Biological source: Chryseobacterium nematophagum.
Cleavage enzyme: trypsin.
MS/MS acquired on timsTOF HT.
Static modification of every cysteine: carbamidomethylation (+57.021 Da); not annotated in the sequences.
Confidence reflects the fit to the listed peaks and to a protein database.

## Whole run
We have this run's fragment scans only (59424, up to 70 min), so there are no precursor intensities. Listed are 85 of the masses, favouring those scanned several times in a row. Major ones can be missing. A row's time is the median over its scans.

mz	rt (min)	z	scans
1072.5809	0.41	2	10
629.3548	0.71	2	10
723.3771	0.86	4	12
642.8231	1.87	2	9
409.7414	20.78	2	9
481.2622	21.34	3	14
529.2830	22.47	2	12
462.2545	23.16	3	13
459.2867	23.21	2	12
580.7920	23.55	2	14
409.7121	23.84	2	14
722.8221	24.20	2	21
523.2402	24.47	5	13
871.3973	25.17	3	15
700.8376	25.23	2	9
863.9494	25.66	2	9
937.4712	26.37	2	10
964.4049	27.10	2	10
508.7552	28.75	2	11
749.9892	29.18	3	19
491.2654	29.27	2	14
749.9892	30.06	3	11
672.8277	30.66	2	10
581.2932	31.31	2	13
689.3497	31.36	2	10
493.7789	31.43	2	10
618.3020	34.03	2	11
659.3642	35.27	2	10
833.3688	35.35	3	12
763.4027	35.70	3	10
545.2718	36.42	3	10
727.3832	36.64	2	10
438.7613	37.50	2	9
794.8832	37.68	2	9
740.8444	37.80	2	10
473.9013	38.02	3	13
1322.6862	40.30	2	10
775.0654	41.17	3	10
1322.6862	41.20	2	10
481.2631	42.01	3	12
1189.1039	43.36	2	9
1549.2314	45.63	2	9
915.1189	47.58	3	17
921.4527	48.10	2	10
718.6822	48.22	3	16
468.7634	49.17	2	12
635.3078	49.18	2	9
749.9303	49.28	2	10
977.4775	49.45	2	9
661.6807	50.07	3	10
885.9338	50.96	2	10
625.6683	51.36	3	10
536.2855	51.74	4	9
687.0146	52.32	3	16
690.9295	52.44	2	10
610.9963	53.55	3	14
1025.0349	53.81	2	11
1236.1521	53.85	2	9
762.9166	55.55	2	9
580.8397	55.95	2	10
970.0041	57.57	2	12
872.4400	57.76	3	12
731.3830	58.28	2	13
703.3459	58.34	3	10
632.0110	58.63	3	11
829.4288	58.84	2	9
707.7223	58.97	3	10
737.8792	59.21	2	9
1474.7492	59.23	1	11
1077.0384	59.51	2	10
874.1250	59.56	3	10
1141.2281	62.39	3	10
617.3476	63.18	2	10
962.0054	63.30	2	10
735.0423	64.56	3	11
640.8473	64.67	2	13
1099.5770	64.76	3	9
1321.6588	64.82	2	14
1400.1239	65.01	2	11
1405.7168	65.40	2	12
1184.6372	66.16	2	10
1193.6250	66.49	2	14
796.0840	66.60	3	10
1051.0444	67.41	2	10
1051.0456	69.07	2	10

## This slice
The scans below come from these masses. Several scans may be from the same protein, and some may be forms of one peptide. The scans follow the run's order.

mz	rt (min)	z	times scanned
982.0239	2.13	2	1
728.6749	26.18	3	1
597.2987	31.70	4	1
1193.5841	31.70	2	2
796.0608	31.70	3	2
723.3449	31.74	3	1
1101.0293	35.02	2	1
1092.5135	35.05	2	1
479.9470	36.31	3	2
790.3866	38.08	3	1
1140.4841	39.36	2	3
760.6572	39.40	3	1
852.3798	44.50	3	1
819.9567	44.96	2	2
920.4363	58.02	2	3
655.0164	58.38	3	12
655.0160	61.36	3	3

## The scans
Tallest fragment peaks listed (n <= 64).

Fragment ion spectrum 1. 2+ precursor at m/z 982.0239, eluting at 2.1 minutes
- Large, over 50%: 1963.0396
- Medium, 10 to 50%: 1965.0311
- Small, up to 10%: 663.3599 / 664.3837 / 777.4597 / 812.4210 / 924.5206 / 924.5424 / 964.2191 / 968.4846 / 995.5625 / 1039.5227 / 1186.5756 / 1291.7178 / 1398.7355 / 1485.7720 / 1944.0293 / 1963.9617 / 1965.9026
Peak labels:
b7 664.38
b8 777.46
b9 924.52
y10 968.48
b10 995.56
y11 1039.52
y12 1186.58
y14 1398.74
y15 1485.77
prec 1963.04
Ranked matches: {"LGAVHSVIFAGFSSSAVASR": 0.90}

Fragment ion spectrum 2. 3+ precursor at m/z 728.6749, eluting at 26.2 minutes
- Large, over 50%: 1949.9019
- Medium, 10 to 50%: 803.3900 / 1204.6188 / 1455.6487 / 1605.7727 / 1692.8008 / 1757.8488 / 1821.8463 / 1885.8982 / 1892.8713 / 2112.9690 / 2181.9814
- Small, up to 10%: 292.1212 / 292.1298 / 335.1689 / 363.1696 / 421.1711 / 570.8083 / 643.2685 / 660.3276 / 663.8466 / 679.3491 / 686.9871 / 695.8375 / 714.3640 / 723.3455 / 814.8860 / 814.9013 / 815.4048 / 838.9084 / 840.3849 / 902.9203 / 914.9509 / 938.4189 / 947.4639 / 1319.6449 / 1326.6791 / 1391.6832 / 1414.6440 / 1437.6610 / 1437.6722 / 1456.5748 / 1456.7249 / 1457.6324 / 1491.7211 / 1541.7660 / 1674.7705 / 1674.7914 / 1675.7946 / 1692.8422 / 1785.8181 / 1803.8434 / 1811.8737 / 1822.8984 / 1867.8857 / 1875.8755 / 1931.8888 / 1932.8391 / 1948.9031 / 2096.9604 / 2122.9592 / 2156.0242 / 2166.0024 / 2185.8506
Peak labels:
b3 292.13
b4 363.17
int(YGAE) 421.17
y10^2 660.33
y11-CH4SO^2 663.85
y11^2 695.84
y13^2 803.39
y15-NH3^2 902.92
y9 1204.62
y10 1319.64
y11-CH4SO 1326.68
y12 1491.72
y13-CH4SO 1541.77
y13 1605.77
y14-H2O 1674.79
y14-NH3 1675.79
y14 1692.80
y15-CH4SO 1757.85
y15-H2O 1803.84
y15 1821.85
y16-NH3 1875.88
y17-CH4SO 1885.90
y16 1892.87
y17-H2O 1931.89
y17 1949.90
y18 2112.97
Ranked matches: {"AYGAESNTADLQEM[+15.9949]NIERR": 0.99}

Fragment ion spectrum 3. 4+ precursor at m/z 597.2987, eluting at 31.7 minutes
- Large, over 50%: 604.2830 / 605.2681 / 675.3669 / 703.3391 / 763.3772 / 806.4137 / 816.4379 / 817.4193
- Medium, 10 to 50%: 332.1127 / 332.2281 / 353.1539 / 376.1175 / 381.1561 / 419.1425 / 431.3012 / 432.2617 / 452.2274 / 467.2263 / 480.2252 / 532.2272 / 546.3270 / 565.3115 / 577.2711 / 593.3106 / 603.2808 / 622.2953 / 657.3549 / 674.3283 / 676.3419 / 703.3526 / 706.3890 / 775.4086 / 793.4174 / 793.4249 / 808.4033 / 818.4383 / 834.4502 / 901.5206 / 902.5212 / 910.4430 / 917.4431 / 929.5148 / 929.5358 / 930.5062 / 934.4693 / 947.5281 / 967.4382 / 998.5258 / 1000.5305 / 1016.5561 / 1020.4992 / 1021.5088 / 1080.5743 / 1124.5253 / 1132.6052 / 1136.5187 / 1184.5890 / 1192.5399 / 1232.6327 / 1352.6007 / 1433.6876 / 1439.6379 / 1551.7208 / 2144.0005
Peak labels:
int(TDD) 332.11
y3 332.23
int(MED) 376.12
int(GADH) 381.16
int(STDD) 419.14
y4 431.30
b5-H2O 467.23
y5 546.33
b6-H2O 604.28
b6-NH3 605.27
b6 622.30
y6-H2O 657.35
b13-H2O^2 674.33
y6 675.37
b7-H2O 703.35
y7 806.41
b8-H2O 816.44
b8-NH3 817.42
b8 834.45
y8-NH3 917.44
b9-H2O 929.51
b9-NH3 930.51
y8 934.47
b9 947.53
b10-H2O 1016.56
y9 1021.51
y10 1136.52
b12-H2O 1232.63
y12 1352.60
y13 1439.64
Ranked matches: {"QLGADHVIISTDDSQMEDVKGK": 0.99}

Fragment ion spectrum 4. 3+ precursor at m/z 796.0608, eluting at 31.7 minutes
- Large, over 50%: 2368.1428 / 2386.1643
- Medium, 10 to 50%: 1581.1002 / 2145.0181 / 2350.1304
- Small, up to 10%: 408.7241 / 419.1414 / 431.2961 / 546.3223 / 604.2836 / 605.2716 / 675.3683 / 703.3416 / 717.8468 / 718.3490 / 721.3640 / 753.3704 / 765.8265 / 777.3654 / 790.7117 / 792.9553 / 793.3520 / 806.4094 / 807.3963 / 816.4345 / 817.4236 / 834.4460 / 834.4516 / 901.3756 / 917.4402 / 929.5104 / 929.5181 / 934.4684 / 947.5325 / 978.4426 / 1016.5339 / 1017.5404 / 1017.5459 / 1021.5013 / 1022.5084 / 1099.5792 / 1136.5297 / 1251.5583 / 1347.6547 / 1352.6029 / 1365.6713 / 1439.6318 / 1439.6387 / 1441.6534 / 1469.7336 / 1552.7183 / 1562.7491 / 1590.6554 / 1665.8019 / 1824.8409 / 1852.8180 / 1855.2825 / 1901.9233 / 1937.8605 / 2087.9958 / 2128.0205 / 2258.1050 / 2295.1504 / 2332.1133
The same neutral mass as scan 3, at another charge and at about the same time. Recurring here: scan 3's y5, y6, y7, y8, y9, y10, y12 and y13.
Peak labels:
b8-H2O^2 408.72
int(STDD) 419.14
y4 431.30
y5 546.32
b6-H2O 604.28
b6-NH3 605.27
y6 675.37
b14-H2O^2 717.85
b14-H2O^2 13C 718.35
b7 721.36
y21^3 753.37
y7 806.41
b8-H2O 816.43
b8-NH3 817.42
b8 834.45
y8-NH3 917.44
b9-H2O 929.52
y8 934.47
b9 947.53
b18^2 978.44
b10-NH3 1017.54
y9 1021.50
y10 1136.53
y11 1251.56
b13-H2O 1347.65
y12 1352.60
b13 1365.67
y13 1439.63
y14 1552.72
b15-H2O 1562.75
y15 1665.80
y17 1901.92
b18-H2O 1937.86
y19 2088.00
y20 2145.02
y21 2258.11
prec 2386.16
Ranked matches: {"QLGADHVIISTDDSQMEDVKGK": 0.99}

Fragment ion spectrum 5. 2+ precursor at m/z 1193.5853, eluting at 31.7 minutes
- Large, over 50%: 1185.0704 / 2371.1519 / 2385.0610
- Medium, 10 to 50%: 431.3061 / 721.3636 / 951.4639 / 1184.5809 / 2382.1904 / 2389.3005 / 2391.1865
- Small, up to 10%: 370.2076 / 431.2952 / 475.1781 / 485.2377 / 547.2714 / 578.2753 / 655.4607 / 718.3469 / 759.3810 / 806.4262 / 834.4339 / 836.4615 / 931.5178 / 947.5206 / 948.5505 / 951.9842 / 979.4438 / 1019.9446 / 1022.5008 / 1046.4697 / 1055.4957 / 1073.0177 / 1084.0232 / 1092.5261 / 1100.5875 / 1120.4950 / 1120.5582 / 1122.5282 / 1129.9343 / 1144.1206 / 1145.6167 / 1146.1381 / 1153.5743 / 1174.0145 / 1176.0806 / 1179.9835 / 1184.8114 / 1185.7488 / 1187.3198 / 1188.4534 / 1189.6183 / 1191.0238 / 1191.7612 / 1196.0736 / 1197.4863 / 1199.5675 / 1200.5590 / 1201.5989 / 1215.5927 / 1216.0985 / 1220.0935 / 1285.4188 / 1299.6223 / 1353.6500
Same neutral mass as scan 4, at another charge and at about the same time. Shared peaks include scan 4's b7, b8, b9 and y4.
Peak labels:
b4 370.21
y4 431.30
b5 485.24
b14-NH3^2 718.35
b7 721.36
b8 834.43
b9 947.52
y17^2 951.46
y20^2 1073.02
y21-H2O^2 1120.56
prec-H2O^2 1184.58
prec-NH3^2 1185.07
Ranked matches: {"QLGADHVIISTDDSQMEDVKGK": 0.90}

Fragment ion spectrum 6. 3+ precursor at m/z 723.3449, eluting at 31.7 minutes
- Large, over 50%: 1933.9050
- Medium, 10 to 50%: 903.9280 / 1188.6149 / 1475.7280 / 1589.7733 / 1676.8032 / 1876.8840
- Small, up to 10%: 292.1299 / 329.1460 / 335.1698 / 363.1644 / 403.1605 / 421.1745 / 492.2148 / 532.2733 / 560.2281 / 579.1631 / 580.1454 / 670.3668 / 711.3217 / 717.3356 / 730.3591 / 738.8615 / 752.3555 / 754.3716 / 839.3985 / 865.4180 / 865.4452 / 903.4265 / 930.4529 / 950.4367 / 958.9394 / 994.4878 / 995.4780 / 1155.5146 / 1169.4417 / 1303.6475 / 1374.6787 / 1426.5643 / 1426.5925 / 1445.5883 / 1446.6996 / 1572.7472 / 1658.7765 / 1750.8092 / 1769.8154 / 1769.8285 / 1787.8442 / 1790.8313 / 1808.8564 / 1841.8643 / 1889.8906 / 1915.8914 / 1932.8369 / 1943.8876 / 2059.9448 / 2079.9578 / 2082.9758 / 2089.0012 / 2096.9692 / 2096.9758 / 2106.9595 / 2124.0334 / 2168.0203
Against scan 2, the neutral mass is about 15.99 Da lighter. The peaks in common include scan 2's b3 and b4. Shifted by that mass: scan 2's y9 to 1188.61, y10 to 1303.65, y12 to 1475.73, y13 to 1589.77, y14 to 1676.80.
Peak labels:
b3 292.13
a4 335.17
b4 363.16
int(YGAE) 421.17
y5-NH3 670.37
prec-H2O^3 717.34
y15^2 903.43
y15^2 13C 903.93
y7-NH3 930.45
y17-NH3^2 958.94
y9 1188.61
y10 1303.65
y11 1374.68
y12 1475.73
y13-NH3 1572.75
y13 1589.77
y14 1676.80
y15-H2O 1787.84
y16 1876.88
y17-H2O 1915.89
y17 1933.91
y18-NH3 2079.96
y18 2096.97
Ranked matches: {"AYGAESNTADLQEMNIERR": 0.99}

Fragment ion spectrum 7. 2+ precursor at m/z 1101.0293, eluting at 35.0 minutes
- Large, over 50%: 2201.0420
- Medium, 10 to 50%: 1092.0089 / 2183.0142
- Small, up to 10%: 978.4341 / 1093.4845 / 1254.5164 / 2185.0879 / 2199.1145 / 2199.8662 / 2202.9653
Peak labels:
b18^2 978.43
prec-H2O^2 1092.01
y11 1254.52
prec 2201.04
Ranked matches: {"QLGADHVIISTDDSQMEDVK": 0.60, "none of these": 0.40}

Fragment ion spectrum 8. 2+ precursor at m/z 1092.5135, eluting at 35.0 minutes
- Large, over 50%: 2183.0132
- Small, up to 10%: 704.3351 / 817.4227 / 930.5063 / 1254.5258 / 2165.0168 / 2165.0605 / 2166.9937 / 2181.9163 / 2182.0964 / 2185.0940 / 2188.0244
Peak labels:
b7 704.34
b8 817.42
b9 930.51
y11 1254.53
Ranked matches: {"[-17.0265]-QLGADHVIISTDDSQMEDVK": 0.60, "none of these": 0.40}

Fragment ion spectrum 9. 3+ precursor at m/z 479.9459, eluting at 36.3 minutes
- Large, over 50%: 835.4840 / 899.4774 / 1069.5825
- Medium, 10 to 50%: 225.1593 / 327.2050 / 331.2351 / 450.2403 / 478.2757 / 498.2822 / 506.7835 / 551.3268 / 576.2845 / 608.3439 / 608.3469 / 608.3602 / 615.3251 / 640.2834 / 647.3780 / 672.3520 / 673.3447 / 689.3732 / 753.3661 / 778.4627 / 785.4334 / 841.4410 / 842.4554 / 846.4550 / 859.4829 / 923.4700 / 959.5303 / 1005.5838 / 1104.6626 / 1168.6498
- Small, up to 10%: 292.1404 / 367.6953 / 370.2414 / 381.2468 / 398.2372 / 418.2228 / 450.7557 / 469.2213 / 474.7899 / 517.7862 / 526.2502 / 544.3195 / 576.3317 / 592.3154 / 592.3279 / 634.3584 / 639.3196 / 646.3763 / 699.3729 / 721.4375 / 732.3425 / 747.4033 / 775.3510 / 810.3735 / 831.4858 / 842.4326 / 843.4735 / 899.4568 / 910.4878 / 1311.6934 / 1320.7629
Peak labels:
int(AVVG) 327.21
y3 331.24
y9^2 450.24
int(HM[+15.9949]AI) 469.22
y4 478.28
y10^2 506.78
y5-CH4SO 551.33
y6-CH4SO 608.35
y5 615.33
y13^2 634.36
y6 672.35
y7-CH4SO 721.44
y7 785.43
y9-CH4SO 835.48
y8 842.46
y9 899.48
y11-CH4SO 1005.58
y11 1069.58
y12 1168.65
Ranked matches: {"VAVVGLGGLGHM[+15.9949]AIK": 0.99}

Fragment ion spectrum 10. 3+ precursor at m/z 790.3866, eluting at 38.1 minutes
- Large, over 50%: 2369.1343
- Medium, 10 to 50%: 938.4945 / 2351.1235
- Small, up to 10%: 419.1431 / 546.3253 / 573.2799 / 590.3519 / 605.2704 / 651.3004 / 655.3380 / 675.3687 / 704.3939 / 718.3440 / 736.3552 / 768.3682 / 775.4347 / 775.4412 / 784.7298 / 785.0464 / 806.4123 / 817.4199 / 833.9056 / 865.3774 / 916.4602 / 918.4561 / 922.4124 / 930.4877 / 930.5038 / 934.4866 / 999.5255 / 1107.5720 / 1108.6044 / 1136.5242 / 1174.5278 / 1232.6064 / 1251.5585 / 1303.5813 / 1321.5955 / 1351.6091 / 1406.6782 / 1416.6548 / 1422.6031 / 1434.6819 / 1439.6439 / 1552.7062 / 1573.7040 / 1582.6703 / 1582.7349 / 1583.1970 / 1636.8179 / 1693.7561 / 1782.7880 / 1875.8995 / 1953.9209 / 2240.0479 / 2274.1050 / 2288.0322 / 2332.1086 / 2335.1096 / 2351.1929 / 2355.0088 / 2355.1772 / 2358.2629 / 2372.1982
Compared with scan 4, this peptide measures about 17.02 Da lighter. Recurring here: scan 4's y5, y6, y7, y10, y11, y13 and y14. Shifted by that mass: that scan's b8 to 817.42, b9 to 930.50.
Peak labels:
y5 546.33
b6 605.27
y6 675.37
b14^2 718.34
y7 806.41
b8 817.42
y8-H2O 916.46
b9 930.50
b10-H2O 999.53
y10 1136.52
y11 1251.56
y13-NH3 1422.60
y13 1439.64
y14 1552.71
prec 2369.13
Ranked matches: {"[-17.0265]-QLGADHVIISTDDSQMEDVKGK": 0.90}

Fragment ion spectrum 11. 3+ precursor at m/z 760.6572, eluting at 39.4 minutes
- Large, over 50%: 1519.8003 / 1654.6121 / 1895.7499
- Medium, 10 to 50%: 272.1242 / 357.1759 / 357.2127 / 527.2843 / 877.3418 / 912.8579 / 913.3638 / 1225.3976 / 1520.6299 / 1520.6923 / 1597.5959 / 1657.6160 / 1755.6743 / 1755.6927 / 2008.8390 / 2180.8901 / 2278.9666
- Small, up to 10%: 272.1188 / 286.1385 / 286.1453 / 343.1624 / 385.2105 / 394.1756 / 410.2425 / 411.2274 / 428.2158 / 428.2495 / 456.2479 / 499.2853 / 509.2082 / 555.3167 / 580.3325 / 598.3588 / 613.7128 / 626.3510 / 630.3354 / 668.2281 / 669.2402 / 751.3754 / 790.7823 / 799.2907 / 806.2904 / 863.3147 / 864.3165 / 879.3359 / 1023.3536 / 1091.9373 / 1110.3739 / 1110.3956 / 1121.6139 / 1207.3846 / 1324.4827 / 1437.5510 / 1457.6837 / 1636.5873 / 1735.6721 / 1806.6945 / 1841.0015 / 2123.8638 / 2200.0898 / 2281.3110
Peak labels:
b3 272.12
int(GDL) 286.14
int(GDLA) 357.18
a4 357.21
b4 385.21
y3 394.18
a5 428.25
b5 456.25
a6 499.29
y4 509.21
b6 527.28
a7 598.36
b7 626.35
y5 669.24
y13-NH3^2 790.78
y13^2 799.29
y6 806.29
y7 863.31
y15^2 877.34
y16^2 912.86
y16^2 13C 913.36
y8 1023.35
y9 1110.37
y10-H2O 1207.38
y10 1225.40
y11 1324.48
y12 1437.55
y13 1597.60
y14-H2O 1636.59
y14 1654.61
y15-H2O 1735.67
y16-H2O 1806.69
y17 1895.75
y18 2008.84
y19 2123.86
y20 2180.89
Ranked matches: {"VGDLAAVGCLVDSCGHCDSCK": 0.99}

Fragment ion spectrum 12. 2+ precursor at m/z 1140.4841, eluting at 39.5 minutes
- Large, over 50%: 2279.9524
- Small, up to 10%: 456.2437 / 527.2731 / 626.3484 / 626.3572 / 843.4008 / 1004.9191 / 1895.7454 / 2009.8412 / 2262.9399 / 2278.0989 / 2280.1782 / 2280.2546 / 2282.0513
The same neutral mass as scan 11, at another charge and at about the same time. Shared peaks include that scan's b5, b7 and y17.
Peak labels:
b5 456.24
b7 626.35
b9 843.40
y18^2 1004.92
y17 1895.75
prec 2279.95
Ranked matches: {"VGDLAAVGCLVDSCGHCDSCK": 0.90}

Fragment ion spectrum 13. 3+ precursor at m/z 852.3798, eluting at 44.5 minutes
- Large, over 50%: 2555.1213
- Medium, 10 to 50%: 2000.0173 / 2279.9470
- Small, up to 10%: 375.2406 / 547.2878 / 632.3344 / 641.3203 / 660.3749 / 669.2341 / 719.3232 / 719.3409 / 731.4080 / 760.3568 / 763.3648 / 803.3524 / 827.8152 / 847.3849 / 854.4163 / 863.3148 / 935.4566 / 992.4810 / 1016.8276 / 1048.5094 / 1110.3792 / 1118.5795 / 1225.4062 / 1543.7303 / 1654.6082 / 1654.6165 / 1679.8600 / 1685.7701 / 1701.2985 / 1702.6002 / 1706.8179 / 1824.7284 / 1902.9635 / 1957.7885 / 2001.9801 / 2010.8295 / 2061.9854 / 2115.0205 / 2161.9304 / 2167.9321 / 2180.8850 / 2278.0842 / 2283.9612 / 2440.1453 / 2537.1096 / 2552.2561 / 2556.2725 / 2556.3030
Against scan 11, the neutral mass is about 275.17 Da heavier. Shared peaks include that scan's y5, y7, y9, y10, y14 and y20. Moved by the same mass: that scan's b3 to 547.29 (b5 here), b4 to 660.37 (b6 here), b5 to 731.41 (b7 here).
Peak labels:
b3 375.24
b5 547.29
b6 660.37
y5 669.23
b7 731.41
y22^3 803.35
y14^2 827.82
y7 863.31
y9 1110.38
b11 1118.58
y10 1225.41
y14 1654.61
y16 1824.73
b20 2161.93
y20 2180.89
y21 2279.95
prec 2555.12
Ranked matches: {"FKVGDLAAVGCLVDSCGHCDSCK": 0.99}

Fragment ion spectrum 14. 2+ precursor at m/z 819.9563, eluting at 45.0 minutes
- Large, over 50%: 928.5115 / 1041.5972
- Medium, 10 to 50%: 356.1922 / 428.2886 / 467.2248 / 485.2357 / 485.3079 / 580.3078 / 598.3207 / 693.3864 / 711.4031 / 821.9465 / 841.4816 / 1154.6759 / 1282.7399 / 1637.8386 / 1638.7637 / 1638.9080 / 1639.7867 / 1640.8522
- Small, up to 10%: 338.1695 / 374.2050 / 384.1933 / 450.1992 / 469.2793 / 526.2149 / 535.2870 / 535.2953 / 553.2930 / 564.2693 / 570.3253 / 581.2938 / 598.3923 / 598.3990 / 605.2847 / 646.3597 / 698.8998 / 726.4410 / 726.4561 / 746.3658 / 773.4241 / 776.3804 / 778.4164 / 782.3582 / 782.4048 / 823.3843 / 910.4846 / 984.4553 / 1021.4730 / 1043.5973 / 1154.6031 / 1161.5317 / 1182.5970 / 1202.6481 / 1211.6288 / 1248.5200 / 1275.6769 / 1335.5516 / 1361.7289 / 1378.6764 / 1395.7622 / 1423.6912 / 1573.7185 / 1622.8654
Peak labels:
int(INQ) 356.19
y4 428.29
b4-H2O 467.22
int(INQL) 469.28
b4 485.24
y5 485.31
a5 570.33
b5-H2O 580.31
b5-NH3 581.29
b5 598.32
y6 598.39
b6-H2O 693.39
y13^2 698.90
b6 711.40
y7 726.46
y8 841.48
y9 928.51
y10 1041.60
b10 1154.60
y11 1154.68
b11 1211.63
y12 1282.74
prec 1638.91
Ranked matches: {"EINQLISDQIGPIAK": 0.99}

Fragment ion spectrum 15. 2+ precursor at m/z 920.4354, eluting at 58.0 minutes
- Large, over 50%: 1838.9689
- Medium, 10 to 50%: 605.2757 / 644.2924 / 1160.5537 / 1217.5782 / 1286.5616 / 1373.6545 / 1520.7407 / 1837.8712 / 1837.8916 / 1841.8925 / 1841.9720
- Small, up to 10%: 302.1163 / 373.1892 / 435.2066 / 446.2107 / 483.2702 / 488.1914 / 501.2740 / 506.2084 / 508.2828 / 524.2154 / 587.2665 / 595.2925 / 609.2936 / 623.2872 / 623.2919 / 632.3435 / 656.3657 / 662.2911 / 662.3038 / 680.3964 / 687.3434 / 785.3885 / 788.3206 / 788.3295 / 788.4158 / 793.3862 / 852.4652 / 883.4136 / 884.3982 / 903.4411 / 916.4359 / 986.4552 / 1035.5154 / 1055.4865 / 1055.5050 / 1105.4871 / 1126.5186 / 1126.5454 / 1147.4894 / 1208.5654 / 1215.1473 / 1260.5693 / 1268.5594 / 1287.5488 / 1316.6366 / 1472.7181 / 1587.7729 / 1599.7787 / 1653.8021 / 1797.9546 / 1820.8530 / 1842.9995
Peak labels:
b3-H2O 302.12
int(MFGV) 435.21
b5-H2O 506.21
y4 508.28
b5 524.22
a6 595.29
b6-H2O 605.28
y10^2 609.29
b6 623.29
b7-H2O 662.29
y12^2 687.34
y6 785.39
y7 916.44
b10 1055.49
y9 1160.55
y10 1217.58
y11 1316.64
y12 1373.65
y13 1520.74
Ranked matches: {"STMFGVGPFMNYYIGR": 0.99}

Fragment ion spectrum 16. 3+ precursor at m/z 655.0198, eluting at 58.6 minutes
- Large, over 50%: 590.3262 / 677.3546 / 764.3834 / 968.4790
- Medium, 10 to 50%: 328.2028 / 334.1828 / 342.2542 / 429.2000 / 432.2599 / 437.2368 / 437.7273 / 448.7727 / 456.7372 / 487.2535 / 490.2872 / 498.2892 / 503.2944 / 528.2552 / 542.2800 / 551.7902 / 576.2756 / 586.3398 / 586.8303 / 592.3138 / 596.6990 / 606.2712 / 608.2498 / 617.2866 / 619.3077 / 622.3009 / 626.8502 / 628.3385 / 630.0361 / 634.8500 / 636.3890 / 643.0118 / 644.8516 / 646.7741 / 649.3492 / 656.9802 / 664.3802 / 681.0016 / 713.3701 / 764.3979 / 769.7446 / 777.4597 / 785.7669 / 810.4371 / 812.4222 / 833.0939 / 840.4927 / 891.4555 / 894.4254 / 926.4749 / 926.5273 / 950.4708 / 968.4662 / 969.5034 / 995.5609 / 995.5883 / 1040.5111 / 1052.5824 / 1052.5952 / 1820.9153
The same neutral mass as scan 1, at another charge, but 56 min later. The peaks in common include that scan's b7, b8, b10 and y10.
Peak labels:
y4 432.26
b10^2 498.29
y5 503.29
y6 590.33
b13-H2O^2 634.85
prec-NH3^3 649.35
b7 664.38
y7 677.35
y8 764.38
b8 777.46
y9-NH3 894.43
y10-H2O 950.47
y10 968.48
b10 995.56
b11 1052.58
Ranked matches: {"LGAVHSVIFAGFSSSAVASR": 0.90}

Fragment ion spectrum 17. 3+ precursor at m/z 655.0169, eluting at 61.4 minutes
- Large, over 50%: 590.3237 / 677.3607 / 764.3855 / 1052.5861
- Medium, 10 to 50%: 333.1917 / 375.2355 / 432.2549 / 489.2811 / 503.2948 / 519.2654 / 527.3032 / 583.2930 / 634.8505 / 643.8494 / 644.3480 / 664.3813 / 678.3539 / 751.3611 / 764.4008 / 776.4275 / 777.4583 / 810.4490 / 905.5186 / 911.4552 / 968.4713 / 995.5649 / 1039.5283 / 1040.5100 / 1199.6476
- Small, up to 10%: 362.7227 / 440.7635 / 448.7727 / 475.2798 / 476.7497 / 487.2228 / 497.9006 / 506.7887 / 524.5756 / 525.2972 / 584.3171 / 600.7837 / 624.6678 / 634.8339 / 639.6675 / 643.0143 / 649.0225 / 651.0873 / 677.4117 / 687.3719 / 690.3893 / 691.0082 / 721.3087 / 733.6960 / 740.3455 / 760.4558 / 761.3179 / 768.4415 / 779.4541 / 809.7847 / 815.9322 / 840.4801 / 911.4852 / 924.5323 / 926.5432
Same neutral mass as scan 1, in a different charge state, but 59 min later. The peaks in common include scan 1's b7, b8, b9, b10, y10 and y11.
Peak labels:
y3 333.19
y4 432.25
b10-H2O^2 489.28
y5 503.29
y6 590.32
b13-H2O^2 634.85
b13^2 643.85
b13^2 13C 644.35
prec-H2O^3 649.02
b7 664.38
y7 677.36
b14-H2O^2 678.35
b14^2 687.37
y8 764.39
b8 777.46
b17^2 815.93
y9 911.46
b9 924.53
y10 968.47
b10 995.56
y11 1039.53
b11 1052.59
b12 1199.65
Ranked matches: {"LGAVHSVIFAGFSSSAVASR": 0.99}

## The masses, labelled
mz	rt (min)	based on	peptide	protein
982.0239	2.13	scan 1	LGAVHSVIFAGFSSSAVASR	acs
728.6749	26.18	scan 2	AYGAESNTADLQEM[+15.9949]NIERR	NAD(P)-dependent alcohol dehydrogenase (A0A3M7L7U6)
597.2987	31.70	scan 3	QLGADHVIISTDDSQMEDVKGK	NAD(P)-dependent alcohol dehydrogenase (A0A3M7L7U6)
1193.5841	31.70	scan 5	QLGADHVIISTDDSQMEDVKGK	NAD(P)-dependent alcohol dehydrogenase (A0A3M7L7U6)
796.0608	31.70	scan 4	QLGADHVIISTDDSQMEDVKGK	NAD(P)-dependent alcohol dehydrogenase (A0A3M7L7U6)
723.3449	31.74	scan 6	AYGAESNTADLQEMNIERR	NAD(P)-dependent alcohol dehydrogenase (A0A3M7L7U6)
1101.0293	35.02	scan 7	QLGADHVIISTDDSQMEDVK (uncertain)	NAD(P)-dependent alcohol dehydrogenase (A0A3M7L7U6), if the peptide is right
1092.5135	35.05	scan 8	[-17.0265]-QLGADHVIISTDDSQMEDVK (uncertain)	NAD(P)-dependent alcohol dehydrogenase (A0A3M7L7U6), if the peptide is right
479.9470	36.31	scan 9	VAVVGLGGLGHM[+15.9949]AIK	NAD(P)-dependent alcohol dehydrogenase (A0A3M7L7U6)
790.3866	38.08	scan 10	[-17.0265]-QLGADHVIISTDDSQMEDVKGK	NAD(P)-dependent alcohol dehydrogenase (A0A3M7L7U6)
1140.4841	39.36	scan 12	VGDLAAVGCLVDSCGHCDSCK	NAD(P)-dependent alcohol dehydrogenase (A0A3M7L7U6)
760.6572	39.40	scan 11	VGDLAAVGCLVDSCGHCDSCK	NAD(P)-dependent alcohol dehydrogenase (A0A3M7L7U6)
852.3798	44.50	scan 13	FKVGDLAAVGCLVDSCGHCDSCK	NAD(P)-dependent alcohol dehydrogenase (A0A3M7L7U6)
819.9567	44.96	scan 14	EINQLISDQIGPIAK	acs
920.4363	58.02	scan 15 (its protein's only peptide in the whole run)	STMFGVGPFMNYYIGR	Outer membrane protein beta-barrel domain-containing protein (A0A3M7LGX3) (rests on one peptide)
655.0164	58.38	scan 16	LGAVHSVIFAGFSSSAVASR	acs
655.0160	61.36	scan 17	LGAVHSVIFAGFSSSAVASR	acs

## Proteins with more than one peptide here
- Scans 1, 14, 16 and 17: 2 peptides of Acetate--CoA ligase (acs, A0A3M7LAN1). These scans cover residues 143-162 and 567-581 of its 636 residues.
- Scans 2, 3, 4, 5, 6, 9, 10, 11, 12 and 13: 5 peptides of NAD(P)-dependent alcohol dehydrogenase (D1632_17115, A0A3M7L7U6). These scans cover residues 8-26, 81-103, 181-195 and 219-240 of its 351 residues. Scans 7 and 8 may belong here too.